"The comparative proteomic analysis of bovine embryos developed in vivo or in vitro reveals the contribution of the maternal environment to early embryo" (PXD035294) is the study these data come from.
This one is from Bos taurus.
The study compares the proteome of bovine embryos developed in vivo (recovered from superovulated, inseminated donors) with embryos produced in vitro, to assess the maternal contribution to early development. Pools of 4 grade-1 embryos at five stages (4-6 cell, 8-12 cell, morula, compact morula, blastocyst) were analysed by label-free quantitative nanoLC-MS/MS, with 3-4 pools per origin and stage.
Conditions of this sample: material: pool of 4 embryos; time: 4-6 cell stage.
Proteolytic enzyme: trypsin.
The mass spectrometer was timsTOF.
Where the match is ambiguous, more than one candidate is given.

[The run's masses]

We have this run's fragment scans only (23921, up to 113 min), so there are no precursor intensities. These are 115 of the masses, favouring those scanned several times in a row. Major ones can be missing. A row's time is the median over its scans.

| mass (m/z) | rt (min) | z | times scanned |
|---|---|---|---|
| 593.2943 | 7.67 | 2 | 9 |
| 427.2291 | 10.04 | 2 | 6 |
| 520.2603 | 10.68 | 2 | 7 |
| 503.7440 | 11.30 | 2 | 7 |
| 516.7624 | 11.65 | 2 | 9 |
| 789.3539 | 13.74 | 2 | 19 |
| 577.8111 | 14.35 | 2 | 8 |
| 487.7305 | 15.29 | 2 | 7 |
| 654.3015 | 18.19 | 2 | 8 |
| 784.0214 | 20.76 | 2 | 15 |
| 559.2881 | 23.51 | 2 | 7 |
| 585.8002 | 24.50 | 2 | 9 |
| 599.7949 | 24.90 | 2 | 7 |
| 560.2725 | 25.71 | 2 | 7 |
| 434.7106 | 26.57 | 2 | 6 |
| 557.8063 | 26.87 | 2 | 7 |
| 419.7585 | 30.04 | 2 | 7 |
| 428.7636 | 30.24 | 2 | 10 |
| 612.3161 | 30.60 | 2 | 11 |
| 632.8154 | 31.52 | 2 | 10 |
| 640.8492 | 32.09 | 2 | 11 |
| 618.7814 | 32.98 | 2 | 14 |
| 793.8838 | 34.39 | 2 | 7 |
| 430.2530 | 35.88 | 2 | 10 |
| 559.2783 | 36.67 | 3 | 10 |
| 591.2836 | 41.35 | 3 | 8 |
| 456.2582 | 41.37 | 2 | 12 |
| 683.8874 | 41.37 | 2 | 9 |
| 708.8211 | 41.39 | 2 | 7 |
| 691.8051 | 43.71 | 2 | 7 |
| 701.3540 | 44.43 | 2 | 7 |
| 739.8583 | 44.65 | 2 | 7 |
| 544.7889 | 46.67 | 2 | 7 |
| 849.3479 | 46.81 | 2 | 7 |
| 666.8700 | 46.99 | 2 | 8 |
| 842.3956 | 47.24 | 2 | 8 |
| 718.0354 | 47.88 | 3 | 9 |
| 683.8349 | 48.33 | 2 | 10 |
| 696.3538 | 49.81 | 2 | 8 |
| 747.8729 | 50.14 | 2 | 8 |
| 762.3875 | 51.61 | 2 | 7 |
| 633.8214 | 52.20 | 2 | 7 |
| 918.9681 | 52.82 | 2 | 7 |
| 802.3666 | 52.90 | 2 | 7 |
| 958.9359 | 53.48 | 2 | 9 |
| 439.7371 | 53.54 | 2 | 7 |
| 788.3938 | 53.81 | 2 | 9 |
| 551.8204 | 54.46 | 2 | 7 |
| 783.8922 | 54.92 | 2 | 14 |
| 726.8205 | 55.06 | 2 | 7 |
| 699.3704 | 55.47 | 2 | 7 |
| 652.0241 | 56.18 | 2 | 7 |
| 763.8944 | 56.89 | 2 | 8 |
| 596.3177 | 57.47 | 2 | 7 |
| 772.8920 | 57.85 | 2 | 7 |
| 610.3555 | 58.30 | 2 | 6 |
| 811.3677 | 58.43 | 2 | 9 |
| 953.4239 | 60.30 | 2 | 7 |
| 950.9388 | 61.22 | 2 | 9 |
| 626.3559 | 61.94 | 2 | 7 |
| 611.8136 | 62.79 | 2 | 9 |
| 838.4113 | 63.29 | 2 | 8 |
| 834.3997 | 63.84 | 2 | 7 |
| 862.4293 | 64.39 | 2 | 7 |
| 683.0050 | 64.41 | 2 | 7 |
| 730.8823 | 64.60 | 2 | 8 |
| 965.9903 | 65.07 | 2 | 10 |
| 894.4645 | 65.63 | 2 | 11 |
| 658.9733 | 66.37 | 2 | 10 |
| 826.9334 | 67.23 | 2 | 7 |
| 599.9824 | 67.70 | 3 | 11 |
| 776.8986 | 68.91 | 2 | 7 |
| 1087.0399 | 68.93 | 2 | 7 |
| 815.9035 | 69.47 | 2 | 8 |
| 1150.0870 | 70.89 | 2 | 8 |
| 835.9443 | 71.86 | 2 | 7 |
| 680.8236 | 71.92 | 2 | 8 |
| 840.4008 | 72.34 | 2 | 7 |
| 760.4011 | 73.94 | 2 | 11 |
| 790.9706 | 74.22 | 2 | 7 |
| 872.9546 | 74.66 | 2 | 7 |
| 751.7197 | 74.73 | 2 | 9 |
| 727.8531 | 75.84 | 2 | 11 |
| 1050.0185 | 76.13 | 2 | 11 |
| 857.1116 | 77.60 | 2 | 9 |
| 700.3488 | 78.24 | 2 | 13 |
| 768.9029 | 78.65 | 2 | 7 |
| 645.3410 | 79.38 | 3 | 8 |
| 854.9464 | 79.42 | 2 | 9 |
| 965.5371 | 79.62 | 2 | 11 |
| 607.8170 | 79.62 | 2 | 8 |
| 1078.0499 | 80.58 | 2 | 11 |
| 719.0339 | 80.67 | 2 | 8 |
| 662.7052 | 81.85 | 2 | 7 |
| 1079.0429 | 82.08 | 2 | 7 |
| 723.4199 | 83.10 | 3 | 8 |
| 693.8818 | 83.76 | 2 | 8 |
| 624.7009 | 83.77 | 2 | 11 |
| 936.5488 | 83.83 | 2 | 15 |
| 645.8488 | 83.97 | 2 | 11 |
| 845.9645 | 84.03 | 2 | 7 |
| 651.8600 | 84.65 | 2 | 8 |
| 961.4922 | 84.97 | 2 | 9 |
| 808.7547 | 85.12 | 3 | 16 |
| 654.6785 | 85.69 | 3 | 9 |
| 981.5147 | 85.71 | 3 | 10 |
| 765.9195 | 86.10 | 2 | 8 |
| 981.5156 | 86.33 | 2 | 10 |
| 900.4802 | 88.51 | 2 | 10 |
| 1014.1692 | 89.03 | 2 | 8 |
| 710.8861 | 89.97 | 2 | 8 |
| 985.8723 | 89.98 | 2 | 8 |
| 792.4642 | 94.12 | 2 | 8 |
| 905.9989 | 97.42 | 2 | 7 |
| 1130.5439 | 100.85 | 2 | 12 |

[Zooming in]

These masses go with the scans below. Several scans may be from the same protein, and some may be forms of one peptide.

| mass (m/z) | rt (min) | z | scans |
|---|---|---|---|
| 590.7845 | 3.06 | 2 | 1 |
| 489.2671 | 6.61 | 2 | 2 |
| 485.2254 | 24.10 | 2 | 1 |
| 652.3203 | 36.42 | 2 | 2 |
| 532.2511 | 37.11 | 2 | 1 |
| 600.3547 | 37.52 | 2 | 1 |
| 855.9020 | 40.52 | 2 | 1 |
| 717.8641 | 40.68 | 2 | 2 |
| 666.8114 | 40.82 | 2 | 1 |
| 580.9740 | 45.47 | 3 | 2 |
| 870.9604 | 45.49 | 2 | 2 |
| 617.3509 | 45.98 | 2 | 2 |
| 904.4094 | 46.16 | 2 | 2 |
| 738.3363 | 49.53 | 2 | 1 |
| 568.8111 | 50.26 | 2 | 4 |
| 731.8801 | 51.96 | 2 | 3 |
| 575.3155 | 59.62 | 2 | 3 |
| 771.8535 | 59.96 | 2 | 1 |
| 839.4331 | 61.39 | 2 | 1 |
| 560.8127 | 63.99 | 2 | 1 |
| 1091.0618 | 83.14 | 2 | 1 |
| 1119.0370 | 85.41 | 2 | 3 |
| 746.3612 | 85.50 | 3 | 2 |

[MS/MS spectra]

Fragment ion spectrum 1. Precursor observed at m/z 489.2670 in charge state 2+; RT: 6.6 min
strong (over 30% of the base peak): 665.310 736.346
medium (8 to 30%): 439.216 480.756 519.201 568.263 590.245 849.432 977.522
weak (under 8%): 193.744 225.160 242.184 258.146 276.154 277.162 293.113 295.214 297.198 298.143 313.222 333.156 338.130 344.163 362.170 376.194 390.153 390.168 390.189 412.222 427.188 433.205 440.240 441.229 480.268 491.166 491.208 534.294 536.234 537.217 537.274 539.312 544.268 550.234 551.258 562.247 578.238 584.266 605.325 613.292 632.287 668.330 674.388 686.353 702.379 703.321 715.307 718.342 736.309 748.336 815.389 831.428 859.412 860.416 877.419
Annotated peaks: y5+ = 665.310, y6+ = 736.346, y7+ = 849.432, y4+ = 568.263, prec-NH3++ = 480.756, prec+ = 977.522, y3+ = 439.216, y6-H2O+ = 718.342, b5+ = 539.312, int. EY = 293.113, y2+ = 276.154, y2-H2O+ = 258.146, prec-H2O++ = 480.268, b6+ = 702.379, b3+ = 313.222, b7+ = 831.428, b3-H2O+ = 295.214, b2+ = 242.184, y5++ = 333.156, b2-NH3+ = 225.160
What it could be:
* KLAPEYEK [firm, 99%]
Source protein: Protein disulfide-isomerase A4 (PDIA4, Q29RV1)

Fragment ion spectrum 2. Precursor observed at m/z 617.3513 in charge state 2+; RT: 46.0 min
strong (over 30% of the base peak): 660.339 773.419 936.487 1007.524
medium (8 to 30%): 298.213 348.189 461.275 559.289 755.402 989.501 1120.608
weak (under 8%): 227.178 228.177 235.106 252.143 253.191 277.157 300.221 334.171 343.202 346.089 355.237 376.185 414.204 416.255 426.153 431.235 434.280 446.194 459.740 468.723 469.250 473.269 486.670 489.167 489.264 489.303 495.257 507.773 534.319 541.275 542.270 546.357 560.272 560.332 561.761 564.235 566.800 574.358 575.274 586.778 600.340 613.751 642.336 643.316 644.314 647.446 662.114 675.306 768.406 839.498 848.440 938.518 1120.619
Annotated peaks: y9+ = 1007.524, y6+ = 660.339, y7+ = 773.419, y8+ = 936.487, y5+ = 559.289, b4+ = 461.275, b3+ = 298.213, int. LAY = 348.189, y10+ = 1120.608, b5+ = 574.358, y4+ = 431.235, b2+ = 227.178, y6-H2O+ = 642.336, y5-NH3+ = 542.270, y4-NH3+ = 414.204, int. AY = 235.106, y8-H2O++ = 459.740, y9-H2O++ = 495.257, y6-NH3+ = 643.316
What it could be:
* LLAYLTQAQGR [firm, 99%]
Source protein: Cyclin-G1 (CCNI2, E1BC90)

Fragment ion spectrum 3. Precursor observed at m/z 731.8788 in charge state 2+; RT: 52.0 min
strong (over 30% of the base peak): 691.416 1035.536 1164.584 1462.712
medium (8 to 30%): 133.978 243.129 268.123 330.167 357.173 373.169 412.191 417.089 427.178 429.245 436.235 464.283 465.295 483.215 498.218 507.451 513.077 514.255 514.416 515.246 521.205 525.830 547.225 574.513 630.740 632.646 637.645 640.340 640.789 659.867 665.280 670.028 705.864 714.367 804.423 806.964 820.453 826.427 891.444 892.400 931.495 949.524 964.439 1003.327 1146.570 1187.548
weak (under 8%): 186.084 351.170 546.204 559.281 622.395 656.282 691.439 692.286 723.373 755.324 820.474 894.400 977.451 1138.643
Annotated peaks: y9+ = 1035.536, y10+ = 1164.584, y6+ = 691.416, y4+ = 464.283, int. NLE = 357.173, y10-H2O+ = 1146.570, y7+ = 820.453, b5+ = 515.246, b5-NH3+ = 498.218, int. LES = 330.167, y8-NH3+ = 931.495, prec-NH3++ = 723.373, b2+ = 186.084, b7-NH3+ = 755.324
What it could be:
* ANLESQENIGFIK [firm, 99%]
Source protein: SKA complex subunit 3 (SKA3, A8PUI7)

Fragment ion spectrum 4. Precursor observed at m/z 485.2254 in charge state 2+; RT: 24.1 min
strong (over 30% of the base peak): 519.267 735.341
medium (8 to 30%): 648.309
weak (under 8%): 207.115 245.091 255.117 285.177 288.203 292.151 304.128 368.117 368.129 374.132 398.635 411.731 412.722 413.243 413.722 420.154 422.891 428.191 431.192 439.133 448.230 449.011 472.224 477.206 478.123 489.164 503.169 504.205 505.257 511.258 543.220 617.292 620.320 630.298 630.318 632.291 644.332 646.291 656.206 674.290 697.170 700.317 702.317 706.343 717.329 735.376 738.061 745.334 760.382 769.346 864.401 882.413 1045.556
Annotated peaks: y6+ = 735.341, y4+ = 519.267, y5+ = 648.309, y2+ = 288.203, b3-H2O+ = 304.128, y5-H2O+ = 630.298, y6-H2O+ = 717.329, a2+ = 207.115, y3+ = 448.230, b5-H2O+ = 504.205, y7-H2O+ = 864.401, y7+ = 882.413
What it could be:
* SFSEAC(+57.02)LR [firm, 99%]
Source protein: Cyclin-G1 (CCNI2, E1BC90)

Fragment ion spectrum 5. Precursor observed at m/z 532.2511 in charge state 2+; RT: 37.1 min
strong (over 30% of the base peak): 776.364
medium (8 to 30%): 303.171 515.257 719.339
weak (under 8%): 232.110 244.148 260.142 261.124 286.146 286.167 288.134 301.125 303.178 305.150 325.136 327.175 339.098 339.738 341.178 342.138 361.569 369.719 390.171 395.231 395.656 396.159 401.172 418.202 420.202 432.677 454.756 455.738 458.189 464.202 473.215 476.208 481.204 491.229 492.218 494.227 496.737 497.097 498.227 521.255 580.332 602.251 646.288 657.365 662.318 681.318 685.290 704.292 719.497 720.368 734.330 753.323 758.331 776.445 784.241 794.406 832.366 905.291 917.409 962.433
Annotated peaks: y7+ = 776.364, y4+ = 515.257, y6+ = 719.339, y2+ = 303.178, y4-NH3+ = 498.227, y8+ = 962.433, b2+ = 288.134, y5+ = 662.318, a2+ = 260.142, y8-NH3++ = 473.215, y3+ = 418.202, b6+ = 646.288, y2-NH3+ = 286.146, int. WGG = 301.125, y3-NH3+ = 401.172
What it could be:
* TWGGFPDQR [firm, 99%]
Source protein: Cyclin-G1 (CCNI2, E1BC90)

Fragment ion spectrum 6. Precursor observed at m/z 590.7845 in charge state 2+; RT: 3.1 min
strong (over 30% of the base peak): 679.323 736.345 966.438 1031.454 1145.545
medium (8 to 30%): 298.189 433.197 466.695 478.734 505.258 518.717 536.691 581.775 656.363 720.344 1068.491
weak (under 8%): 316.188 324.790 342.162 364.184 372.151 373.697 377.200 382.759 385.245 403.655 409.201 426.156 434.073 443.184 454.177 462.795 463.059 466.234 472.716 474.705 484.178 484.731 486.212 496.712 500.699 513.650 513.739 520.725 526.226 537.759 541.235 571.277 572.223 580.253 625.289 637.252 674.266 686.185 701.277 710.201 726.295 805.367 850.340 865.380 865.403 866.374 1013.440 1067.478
Annotated peaks: y8+ = 736.345, y10+ = 966.438, y7+ = 679.323, y5+ = 505.258, prec-H2O++ = 581.775, y9++ = 433.197, y11+ = 1067.478, y3+ = 377.200, b3+ = 316.188, b6-H2O+ = 571.277, y9+ = 865.380
What it could be:
* LTTEGSSGATEK [firm, 99%]
Source protein: BSD domain-containing protein 1 (BSDC1, Q3SX22)

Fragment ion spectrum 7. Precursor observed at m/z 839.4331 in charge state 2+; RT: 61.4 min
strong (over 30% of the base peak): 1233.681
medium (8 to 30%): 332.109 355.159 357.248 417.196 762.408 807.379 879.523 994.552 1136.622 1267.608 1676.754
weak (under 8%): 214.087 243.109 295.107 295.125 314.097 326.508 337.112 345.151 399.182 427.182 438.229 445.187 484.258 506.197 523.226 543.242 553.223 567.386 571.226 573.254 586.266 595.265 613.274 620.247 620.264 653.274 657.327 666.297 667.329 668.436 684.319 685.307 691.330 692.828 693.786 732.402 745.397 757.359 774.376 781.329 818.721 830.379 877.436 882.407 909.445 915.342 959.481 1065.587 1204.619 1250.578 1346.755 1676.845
Annotated peaks: y12+ = 1233.681, y8+ = 879.523, b3+ = 332.109, int. PAAD = 355.159, y9+ = 994.552, y11+ = 1136.622, a4+ = 417.196, y3+ = 357.248, y10+ = 1065.587, b4+ = 445.187, b7-H2O+ = 666.297, y13+ = 1346.755, y5+ = 567.386, b6+ = 613.274, b4-H2O+ = 427.182, b3-H2O+ = 314.097, b7+ = 684.319, b6-H2O+ = 595.265, y6+ = 668.436, b8-H2O+ = 781.329
What it could be:
* ESDLPAADPNTPIPLK [firm, 99%]
Source protein: Erythroid differentiation regulatory factor 1 (EDRF1, A0AAA9TFU8)
Another precursor seems to contribute: FM(+15.99)NPFNM(+15.99)PNLYQK (2+, m/z 838.38): y3+ = 438.229, b5+ = 653.274, y6+ = 762.408, y7+ = 909.445, y10+ = 1267.608

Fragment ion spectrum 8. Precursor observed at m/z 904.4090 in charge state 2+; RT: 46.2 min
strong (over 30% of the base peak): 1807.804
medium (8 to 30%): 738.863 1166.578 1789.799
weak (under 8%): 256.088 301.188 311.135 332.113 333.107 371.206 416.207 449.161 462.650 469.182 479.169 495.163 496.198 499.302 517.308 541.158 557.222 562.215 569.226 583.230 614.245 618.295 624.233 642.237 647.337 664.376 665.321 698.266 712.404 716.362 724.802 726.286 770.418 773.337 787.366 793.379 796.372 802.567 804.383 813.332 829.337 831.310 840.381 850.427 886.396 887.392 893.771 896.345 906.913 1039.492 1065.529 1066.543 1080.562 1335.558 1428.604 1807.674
Annotated peaks: prec+ = 1807.804, y10+ = 1166.578, y12++ = 738.863, b5+ = 642.237, y5+ = 664.376, y13-H2O++ = 787.366, y9+ = 1065.529, y4-H2O+ = 499.302, y7+ = 850.427, y13++ = 796.372, b3+ = 332.113, y4+ = 517.308, a5+ = 614.245, b5-H2O+ = 624.233, b4+ = 495.163
What it could be:
* ESDYFTSQGEFRVDK [firm, 99%]
Source protein: Dolichyl-diphosphooligosaccharide--protein glycosyltransferase subunit STT3B (STT3B, A5D7G6)

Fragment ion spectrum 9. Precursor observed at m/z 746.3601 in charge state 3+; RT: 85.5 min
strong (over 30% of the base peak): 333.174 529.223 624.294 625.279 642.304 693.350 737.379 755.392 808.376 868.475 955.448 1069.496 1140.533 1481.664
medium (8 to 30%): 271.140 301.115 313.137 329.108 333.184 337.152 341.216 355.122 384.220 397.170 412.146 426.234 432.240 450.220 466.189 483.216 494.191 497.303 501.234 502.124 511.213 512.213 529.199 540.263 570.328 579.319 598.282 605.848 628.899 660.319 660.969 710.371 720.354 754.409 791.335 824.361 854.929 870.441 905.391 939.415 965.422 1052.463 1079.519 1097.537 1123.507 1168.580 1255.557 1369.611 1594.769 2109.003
Annotated peaks: y7+ = 808.376, y9+ = 1069.496, y8+ = 955.448, b7+ = 755.392, b6+ = 642.304, b7-H2O+ = 737.379, b5+ = 529.223, y6+ = 693.350, b6-H2O+ = 624.294, b8+ = 868.475, b6-NH3+ = 625.279, y3+ = 333.174, y10+ = 1140.533, y9-NH3+ = 1052.463, b4-H2O+ = 412.146, y11+ = 1255.557, y12+ = 1369.611, b11+ = 1168.580, y4+ = 432.240, b3-H2O+ = 355.122, b5-H2O+ = 511.213, int. NGVL = 384.220, y15++ = 854.929, b10+ = 1097.537, int. ILN = 341.216, y10-NH3+ = 1123.507, int. ENG = 301.115, y5+ = 579.319, b10-H2O+ = 1079.519, int. NGV = 271.140
What it could be:
* EENGVLILNDANFDNFVADK [firm, 99%]
Source protein: Protein disulfide-isomerase A4 (PDIA4, Q29RV1)

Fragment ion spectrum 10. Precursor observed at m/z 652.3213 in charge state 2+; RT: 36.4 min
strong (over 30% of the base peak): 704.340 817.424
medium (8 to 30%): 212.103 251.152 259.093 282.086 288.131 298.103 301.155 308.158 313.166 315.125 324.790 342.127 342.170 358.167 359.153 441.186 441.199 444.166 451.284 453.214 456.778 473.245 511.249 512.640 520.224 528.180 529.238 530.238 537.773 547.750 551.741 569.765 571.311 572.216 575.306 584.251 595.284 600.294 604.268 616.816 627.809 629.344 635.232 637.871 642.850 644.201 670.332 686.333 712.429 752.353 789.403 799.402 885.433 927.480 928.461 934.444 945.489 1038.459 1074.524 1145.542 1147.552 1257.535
Annotated peaks: y7+ = 817.424, y6+ = 704.340, y5+ = 575.306, y8+ = 945.489, y9+ = 1074.524, b4+ = 359.153, y6-H2O+ = 686.333, y8++ = 473.245, y8-NH3+ = 928.461, y8-H2O+ = 927.480, b3-H2O+ = 212.103, b6+ = 600.294
What it could be:
* ASAEQIEEEVAK [good, 90%]
Source protein: Histidine--tRNA ligase, cytoplasmic (HARS1, Q2KI84)

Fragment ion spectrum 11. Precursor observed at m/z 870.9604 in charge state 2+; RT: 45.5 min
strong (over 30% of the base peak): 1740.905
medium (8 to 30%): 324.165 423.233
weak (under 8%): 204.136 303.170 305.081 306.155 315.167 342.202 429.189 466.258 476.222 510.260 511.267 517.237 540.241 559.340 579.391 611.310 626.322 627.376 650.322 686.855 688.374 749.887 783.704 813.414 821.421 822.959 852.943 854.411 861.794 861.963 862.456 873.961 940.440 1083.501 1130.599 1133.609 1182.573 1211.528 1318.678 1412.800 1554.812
Annotated peaks: prec+ = 1740.905, b4+ = 423.233, b3+ = 324.165, prec-NH3++ = 862.456, y16+ = 1554.812, y14+ = 1318.678, y6+ = 688.374, y17++ = 821.421, b3-H2O+ = 306.155, prec-H2O++ = 861.963, b13+ = 1182.573, y2+ = 204.136, y12+ = 1130.599, y5+ = 559.340, b7-H2O+ = 650.322, y3-H2O+ = 315.167, b6+ = 611.310, b5+ = 510.260, b11+ = 940.440
What it could be:
* VSHVSTGGGASLELLEGK [firm, 99%]
Source protein: Phosphoglycerate kinase 1 (PGK1, Q3T0P6)

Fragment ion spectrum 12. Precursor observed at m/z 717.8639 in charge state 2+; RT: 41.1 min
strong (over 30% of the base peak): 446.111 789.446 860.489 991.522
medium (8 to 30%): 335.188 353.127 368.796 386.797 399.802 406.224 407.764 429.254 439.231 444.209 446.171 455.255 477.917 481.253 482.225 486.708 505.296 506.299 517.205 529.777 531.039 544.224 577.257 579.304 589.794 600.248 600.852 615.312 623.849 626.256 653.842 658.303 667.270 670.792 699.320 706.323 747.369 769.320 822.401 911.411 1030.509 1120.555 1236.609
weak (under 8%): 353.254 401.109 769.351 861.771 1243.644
Annotated peaks: y8+ = 789.446, y9+ = 860.489, y10+ = 991.522, y4+ = 406.224, b7-H2O+ = 699.320, y5+ = 505.296, int. NEMA = 446.171, y3+ = 335.188, y11+ = 1120.555, b4+ = 444.209
What it could be:
* TVNEMAANVVASTK [firm, 99%]
Source protein: Huntingtin-interacting protein 1-related protein (HIP1R, A0AAA9TRR7)

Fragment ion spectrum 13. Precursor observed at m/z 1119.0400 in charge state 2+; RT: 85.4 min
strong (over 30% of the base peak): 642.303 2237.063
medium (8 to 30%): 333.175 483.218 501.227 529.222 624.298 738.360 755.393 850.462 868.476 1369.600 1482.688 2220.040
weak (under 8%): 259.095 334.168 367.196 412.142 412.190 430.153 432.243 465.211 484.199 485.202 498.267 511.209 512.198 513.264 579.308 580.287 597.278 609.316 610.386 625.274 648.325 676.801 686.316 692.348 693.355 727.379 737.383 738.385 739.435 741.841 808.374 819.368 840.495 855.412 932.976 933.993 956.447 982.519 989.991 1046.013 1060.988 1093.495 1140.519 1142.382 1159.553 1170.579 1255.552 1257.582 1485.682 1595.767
Same neutral mass as scan 9, in a different charge state and at about the same time. Shared peaks include scan 9's y3+, y4+, y5+, y6+, y7+, y10+, y11+ and y12+.
Annotated peaks: prec+ = 2237.063, b6+ = 642.303, b7+ = 755.393, b8+ = 868.476, a5+ = 501.227, b7-NH3+ = 738.360, b5+ = 529.222, b6-H2O+ = 624.298, y12+ = 1369.600, y3+ = 333.175, y13+ = 1482.688, b8-H2O+ = 850.462, b5-H2O+ = 511.209, b6-NH3+ = 625.274, y5+ = 579.308, y10+ = 1140.519, y11+ = 1255.552, y4+ = 432.243, y6+ = 693.355, b7-H2O+ = 737.383, b5-NH3+ = 512.198, y14+ = 1595.767, y13++ = 741.841, b9+ = 982.519, y12-NH3++ = 676.801, b4+ = 430.153, y7+ = 808.374, y17++ = 932.976, y18++ = 989.991, b2+ = 259.095, y19-NH3++ = 1046.013, b4-H2O+ = 412.142
What it could be:
* EENGVLILNDANFDNFVADK [firm, 99%]
Source protein: Protein disulfide-isomerase A4 (PDIA4, Q29RV1)

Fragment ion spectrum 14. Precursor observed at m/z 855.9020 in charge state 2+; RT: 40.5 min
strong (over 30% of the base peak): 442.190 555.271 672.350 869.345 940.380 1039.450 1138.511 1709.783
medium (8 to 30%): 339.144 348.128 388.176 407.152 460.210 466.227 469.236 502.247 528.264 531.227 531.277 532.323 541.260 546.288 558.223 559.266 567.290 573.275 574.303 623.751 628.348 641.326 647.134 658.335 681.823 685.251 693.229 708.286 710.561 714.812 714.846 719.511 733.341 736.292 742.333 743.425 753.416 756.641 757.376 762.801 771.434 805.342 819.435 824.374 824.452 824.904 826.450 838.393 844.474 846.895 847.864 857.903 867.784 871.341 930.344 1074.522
Annotated peaks: y11+ = 1138.511, y10+ = 1039.450, y9+ = 940.380, b7+ = 672.350, b5-H2O+ = 442.190, y8+ = 869.345, b6-H2O+ = 555.271, b5+ = 460.210, prec-H2O++ = 846.895, y8-CH4SO+ = 805.342, b8+ = 771.434, b8-H2O+ = 753.416, b9-H2O+ = 824.452, a8+ = 743.425, y11-CH4SO+ = 1074.522
What it could be:
* IGDSSIVVAGGM(+15.99)ENMSK [tentative, 55%]
* IGDSSIVVAGGMENM(+15.99)SK [speculative, 35%]
The peaks do not settle the modification site.
Source protein: Acetyl-CoA acetyltransferase 2 (ACAT2, Q17QI3)

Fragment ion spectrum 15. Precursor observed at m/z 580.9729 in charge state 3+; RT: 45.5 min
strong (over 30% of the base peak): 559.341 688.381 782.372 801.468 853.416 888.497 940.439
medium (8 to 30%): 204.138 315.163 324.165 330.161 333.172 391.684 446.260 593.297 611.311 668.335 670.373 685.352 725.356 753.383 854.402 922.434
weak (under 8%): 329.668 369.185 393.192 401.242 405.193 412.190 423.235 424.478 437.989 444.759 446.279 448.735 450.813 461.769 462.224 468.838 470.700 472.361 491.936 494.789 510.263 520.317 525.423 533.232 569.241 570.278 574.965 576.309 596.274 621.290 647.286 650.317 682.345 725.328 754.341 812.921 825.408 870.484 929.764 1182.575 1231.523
The same neutral mass as scan 11, at another charge and at about the same time. The peaks in common include scan 11's b4+, b5+, b6+, b11+, b13+, y2+, y5+ and y6+.
Annotated peaks: y6+ = 688.381, b9+ = 782.372, y8+ = 888.497, b10+ = 853.416, y5+ = 559.341, y7+ = 801.468, b11+ = 940.439, b11-H2O+ = 922.434, y4+ = 446.260, b3+ = 324.165, b7+ = 668.335, y3+ = 333.172, y6-H2O+ = 670.373, y3-H2O+ = 315.163, b8+ = 725.356, b6-H2O+ = 593.297, y2+ = 204.138, b6+ = 611.311, b13+ = 1182.575, y8-H2O+ = 870.484, b4+ = 423.235, y7++ = 401.242, b5+ = 510.263, b7-H2O+ = 650.317, prec-H2O+++ = 574.965, y17-NH3++ = 812.921, y8++ = 444.759
What it could be:
* VSHVSTGGGASLELLEGK [firm, 99%]
Source protein: Phosphoglycerate kinase 1 (PGK1, Q3T0P6)

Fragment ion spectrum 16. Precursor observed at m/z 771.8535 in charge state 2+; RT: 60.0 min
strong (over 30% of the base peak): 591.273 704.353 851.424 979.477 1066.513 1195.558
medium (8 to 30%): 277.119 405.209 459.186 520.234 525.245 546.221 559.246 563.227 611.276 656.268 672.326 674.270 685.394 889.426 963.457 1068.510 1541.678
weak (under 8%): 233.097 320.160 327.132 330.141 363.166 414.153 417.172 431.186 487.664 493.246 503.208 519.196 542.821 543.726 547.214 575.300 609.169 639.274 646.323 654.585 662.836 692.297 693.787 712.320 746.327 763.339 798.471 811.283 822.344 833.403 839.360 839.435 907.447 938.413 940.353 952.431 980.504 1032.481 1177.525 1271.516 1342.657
Annotated peaks: y7+ = 851.424, y5+ = 591.273, y6+ = 704.353, y9+ = 1066.513, y8+ = 979.477, y10+ = 1195.558, y3+ = 405.209, y4+ = 520.234, b4-H2O+ = 459.186, y9-NH3++ = 525.245, b5-H2O+ = 546.221, int. FE = 277.119, b6-H2O+ = 674.270, y4-NH3+ = 503.208, prec-NH3++ = 763.339, b8+ = 952.431, b7+ = 839.360, b3-H2O+ = 330.141, b6+ = 692.297, int. SQF = 363.166, a3+ = 320.160, y7-H2O+ = 833.403
What it could be:
* EAFESQFLADTER [firm, 99%]
Source protein: Cullin-1 (LOC112446327, A0AAA9TP30)

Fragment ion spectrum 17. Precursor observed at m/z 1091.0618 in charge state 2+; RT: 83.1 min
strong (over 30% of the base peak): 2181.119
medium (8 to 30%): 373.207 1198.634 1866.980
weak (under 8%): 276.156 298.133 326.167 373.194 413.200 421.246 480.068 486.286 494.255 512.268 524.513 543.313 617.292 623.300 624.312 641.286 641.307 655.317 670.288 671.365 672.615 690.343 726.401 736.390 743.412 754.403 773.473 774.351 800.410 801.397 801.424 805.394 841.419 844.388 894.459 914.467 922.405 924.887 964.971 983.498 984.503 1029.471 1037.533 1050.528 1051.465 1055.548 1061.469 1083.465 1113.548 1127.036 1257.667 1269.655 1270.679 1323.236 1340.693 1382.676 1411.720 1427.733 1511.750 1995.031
Annotated peaks: prec+ = 2181.119, y3+ = 373.207, y11+ = 1198.634, y19+ = 1995.031, b6+ = 641.307, b9-H2O+ = 894.459, y14+ = 1427.733, y6+ = 671.365, b7+ = 754.403, y5+ = 543.313, b8+ = 841.419, b10+ = 983.498, y4+ = 486.286, y12+ = 1269.655, b6-H2O+ = 623.300, b5-H2O+ = 494.255, b5+ = 512.268, b7-H2O+ = 736.390, b4+ = 413.200, int. EPV = 326.167, a7+ = 726.401, y2+ = 276.156, y13+ = 1340.693, y7+ = 800.410, b3-H2O+ = 298.133
What it could be:
* VSEPVELSAAAEVVEQGLPEK [firm, 99%]
Source protein: Eukaryotic translation initiation factor 5B (EIF5B, A0AAA9TJ63)

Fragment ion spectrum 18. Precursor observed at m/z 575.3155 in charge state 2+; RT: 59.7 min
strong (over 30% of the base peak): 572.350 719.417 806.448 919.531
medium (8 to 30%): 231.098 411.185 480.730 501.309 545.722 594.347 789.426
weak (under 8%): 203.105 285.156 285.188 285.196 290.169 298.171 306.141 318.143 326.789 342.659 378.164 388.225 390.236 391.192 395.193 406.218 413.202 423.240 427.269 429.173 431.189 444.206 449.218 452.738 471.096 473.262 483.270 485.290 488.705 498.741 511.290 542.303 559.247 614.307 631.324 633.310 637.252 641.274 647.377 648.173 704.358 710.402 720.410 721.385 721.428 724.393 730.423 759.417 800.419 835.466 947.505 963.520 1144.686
Annotated peaks: y7+ = 806.448, y8+ = 919.531, y5+ = 572.350, y6+ = 719.417, y4+ = 501.309, b2+ = 231.098, y7-NH3+ = 789.426, int. SFA = 306.141, b4-H2O+ = 413.202, y3+ = 388.225, a2+ = 203.105
What it could be:
* TELSFALVNR [firm, 99%]
Source protein: Bis(5'-adenosyl)-triphosphatase (FHIT, Q1KZG4)

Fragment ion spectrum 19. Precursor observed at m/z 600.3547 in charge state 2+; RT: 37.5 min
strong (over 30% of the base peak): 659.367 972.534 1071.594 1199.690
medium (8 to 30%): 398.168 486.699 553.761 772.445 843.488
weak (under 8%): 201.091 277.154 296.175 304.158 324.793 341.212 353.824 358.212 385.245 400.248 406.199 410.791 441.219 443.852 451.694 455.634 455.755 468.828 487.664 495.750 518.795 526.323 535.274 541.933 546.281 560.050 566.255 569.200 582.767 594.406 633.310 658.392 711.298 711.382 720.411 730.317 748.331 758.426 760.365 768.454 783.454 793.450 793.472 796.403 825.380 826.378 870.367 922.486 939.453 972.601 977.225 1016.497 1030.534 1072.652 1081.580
Annotated peaks: y8+ = 972.534, prec+ = 1199.690, y9+ = 1071.594, y5+ = 659.367, y6+ = 772.445, y7+ = 843.488, y4+ = 546.281, y2+ = 304.158
What it could be:
* KVEALLLEER [firm, 99%]
Source protein: Cullin-1 (LOC112446327, A0AAA9TP30)

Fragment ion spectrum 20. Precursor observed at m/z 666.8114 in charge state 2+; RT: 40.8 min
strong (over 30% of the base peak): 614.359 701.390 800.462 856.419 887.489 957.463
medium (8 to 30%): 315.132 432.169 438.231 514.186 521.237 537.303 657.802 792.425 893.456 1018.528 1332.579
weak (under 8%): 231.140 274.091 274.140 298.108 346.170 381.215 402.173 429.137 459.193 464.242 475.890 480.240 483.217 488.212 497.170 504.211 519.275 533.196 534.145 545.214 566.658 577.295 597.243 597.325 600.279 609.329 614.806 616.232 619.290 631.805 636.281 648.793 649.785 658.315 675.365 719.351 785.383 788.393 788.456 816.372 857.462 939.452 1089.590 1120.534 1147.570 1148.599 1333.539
Annotated peaks: y9+ = 957.463, y8+ = 856.419, y5+ = 537.303, prec-H2O++ = 657.802, y8-CH4SO+ = 792.425, y4+ = 438.231, y10+ = 1120.534, y7+ = 785.383, b4-H2O+ = 459.193, y9-H2O+ = 939.452, y3+ = 381.215
What it could be:
* DPYTATM(+15.99)VGFSK [firm, 99%]
Source protein: TBC1 domain family member 15 (TBC1D15, A0A3Q1MTW0)

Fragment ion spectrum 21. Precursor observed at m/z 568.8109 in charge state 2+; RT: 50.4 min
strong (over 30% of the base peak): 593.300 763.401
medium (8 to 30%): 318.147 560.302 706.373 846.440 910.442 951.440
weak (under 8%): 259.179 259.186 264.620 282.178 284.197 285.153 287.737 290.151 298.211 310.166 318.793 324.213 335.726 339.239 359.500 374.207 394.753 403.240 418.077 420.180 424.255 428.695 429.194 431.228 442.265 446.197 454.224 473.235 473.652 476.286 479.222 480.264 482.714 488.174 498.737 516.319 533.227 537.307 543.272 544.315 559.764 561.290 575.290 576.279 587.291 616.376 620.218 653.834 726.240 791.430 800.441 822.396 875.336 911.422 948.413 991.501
Annotated peaks: y5+ = 593.300, y7+ = 763.401, y8-CH4SO+ = 846.440, y8+ = 910.442, int. LM(+15.99)G = 318.147, y6+ = 706.373, prec-NH3++ = 560.302, y5-NH3+ = 576.279, a5+ = 516.319, y5-H2O+ = 575.290, b4+ = 431.228, b3+ = 374.207, b5+ = 544.315, y4-NH3+ = 479.222
What it could be:
* LLM(+15.99)GLPTYGR [good, 90%]
Source protein: Oviduct-specific glycoprotein (OVGP1, Q28042)

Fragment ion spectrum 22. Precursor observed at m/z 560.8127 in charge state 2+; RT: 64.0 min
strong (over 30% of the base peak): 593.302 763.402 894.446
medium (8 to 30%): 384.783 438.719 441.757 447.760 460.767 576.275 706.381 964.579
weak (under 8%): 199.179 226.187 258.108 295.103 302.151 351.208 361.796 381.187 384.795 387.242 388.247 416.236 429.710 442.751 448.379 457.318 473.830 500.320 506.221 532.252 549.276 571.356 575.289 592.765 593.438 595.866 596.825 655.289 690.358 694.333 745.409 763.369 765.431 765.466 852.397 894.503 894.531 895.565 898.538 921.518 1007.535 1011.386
Compared with scan 21, this peptide measures about 16.00 Da lighter. Shared peaks include that scan's y5+, y6+ and y7+. Moved by the same mass: scan 21's y8+ to 894.446.
Annotated peaks: y8+ = 894.446, y7+ = 763.402, y5+ = 593.302, y6+ = 706.381, y8-H2O++ = 438.719, y5-NH3+ = 576.275, int. LMG = 302.151, a2+ = 199.179, y5-H2O+ = 575.289, y7-H2O+ = 745.409, y9+ = 1007.535
What it could be:
* LLMGLPTYGR [firm, 99%]
Source protein: Oviduct-specific glycoprotein (OVGP1, Q28042)

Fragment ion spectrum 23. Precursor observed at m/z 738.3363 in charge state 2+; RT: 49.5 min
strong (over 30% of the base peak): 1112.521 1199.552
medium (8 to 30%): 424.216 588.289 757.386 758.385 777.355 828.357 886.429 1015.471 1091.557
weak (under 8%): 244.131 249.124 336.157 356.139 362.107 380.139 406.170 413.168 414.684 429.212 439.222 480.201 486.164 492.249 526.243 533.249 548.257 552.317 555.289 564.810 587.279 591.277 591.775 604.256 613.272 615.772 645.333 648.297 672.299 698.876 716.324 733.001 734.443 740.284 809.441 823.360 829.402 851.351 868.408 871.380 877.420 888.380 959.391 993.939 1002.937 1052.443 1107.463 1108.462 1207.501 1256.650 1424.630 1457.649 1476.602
Annotated peaks: y9+ = 1112.521, y10+ = 1199.552, y8+ = 1015.471, y3+ = 424.216, y7+ = 886.429, y6+ = 757.386, y4+ = 587.279, y10-NH3++ = 591.775, y10-H2O++ = 591.277, b8-H2O+ = 871.380, a3+ = 336.157, int. PEEG = 413.168, a2+ = 249.124, b9+ = 1052.443, y9-NH3++ = 548.257, y7-H2O+ = 868.408, y2-NH3+ = 244.131
What it could be:
* EFSPEEGLYYNK [firm, 99%]
Source protein: Erythroid differentiation regulatory factor 1 (EDRF1, A0AAA9TFU8)

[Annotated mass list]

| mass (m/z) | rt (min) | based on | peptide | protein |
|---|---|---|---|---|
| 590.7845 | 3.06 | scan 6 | LTTEGSSGATEK | BSDC1 |
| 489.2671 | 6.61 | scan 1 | KLAPEYEK | PDIA4 |
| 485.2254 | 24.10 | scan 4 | SFSEAC(+57.02)LR | CCNI2 |
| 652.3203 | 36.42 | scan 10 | ASAEQIEEEVAK | HARS1 |
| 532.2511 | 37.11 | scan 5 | TWGGFPDQR | CCNI2 |
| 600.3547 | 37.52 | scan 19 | KVEALLLEER | Cullin-1 (A0AAA9TP30) |
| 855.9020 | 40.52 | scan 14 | IGDSSIVVAGGM(+15.99)ENMSK (site uncertain) | ACAT2 |
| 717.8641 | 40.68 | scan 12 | TVNEMAANVVASTK | HIP1R |
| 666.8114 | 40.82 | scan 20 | DPYTATM(+15.99)VGFSK | TBC1D15 |
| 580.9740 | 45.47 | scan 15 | VSHVSTGGGASLELLEGK | PGK1 |
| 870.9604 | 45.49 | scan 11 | VSHVSTGGGASLELLEGK | PGK1 |
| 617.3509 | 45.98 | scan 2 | LLAYLTQAQGR | CCNI2 |
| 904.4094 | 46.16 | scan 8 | ESDYFTSQGEFRVDK | STT3B |
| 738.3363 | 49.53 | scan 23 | EFSPEEGLYYNK | EDRF1 |
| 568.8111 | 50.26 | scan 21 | LLM(+15.99)GLPTYGR | OVGP1 |
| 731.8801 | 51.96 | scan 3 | ANLESQENIGFIK | SKA3 |
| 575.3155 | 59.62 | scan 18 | TELSFALVNR | FHIT |
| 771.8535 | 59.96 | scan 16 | EAFESQFLADTER | Cullin-1 (A0AAA9TP30) |
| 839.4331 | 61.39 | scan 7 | ESDLPAADPNTPIPLK | EDRF1 |
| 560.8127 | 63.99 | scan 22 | LLMGLPTYGR | OVGP1 |
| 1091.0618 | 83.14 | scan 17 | VSEPVELSAAAEVVEQGLPEK | EIF5B |
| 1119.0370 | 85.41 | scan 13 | EENGVLILNDANFDNFVADK | PDIA4 |
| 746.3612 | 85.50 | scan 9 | EENGVLILNDANFDNFVADK | PDIA4 |

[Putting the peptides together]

- Scans 1, 9 and 13: 2 peptides of Protein disulfide-isomerase A4 (PDIA4, Q29RV1). These scans cover residues 59-78 and 210-217 of its 643 residues.
- Scans 2, 4 and 5: 3 peptides of Cyclin-G1 (CCNI2, E1BC90). These scans cover residues 55-62, 117-125 and 127-137 of its 361 residues.
- Scans 7 and 23: 2 peptides of Erythroid differentiation regulatory factor 1 (EDRF1, A0AAA9TFU8). These scans cover residues 622-637 and 927-938 of its 1237 residues.
- Scans 16 and 19: 2 peptides of Cullin-1 (LOC112446327, A0AAA9TP30). These scans cover residues 221-233 and 254-263 of its 767 residues.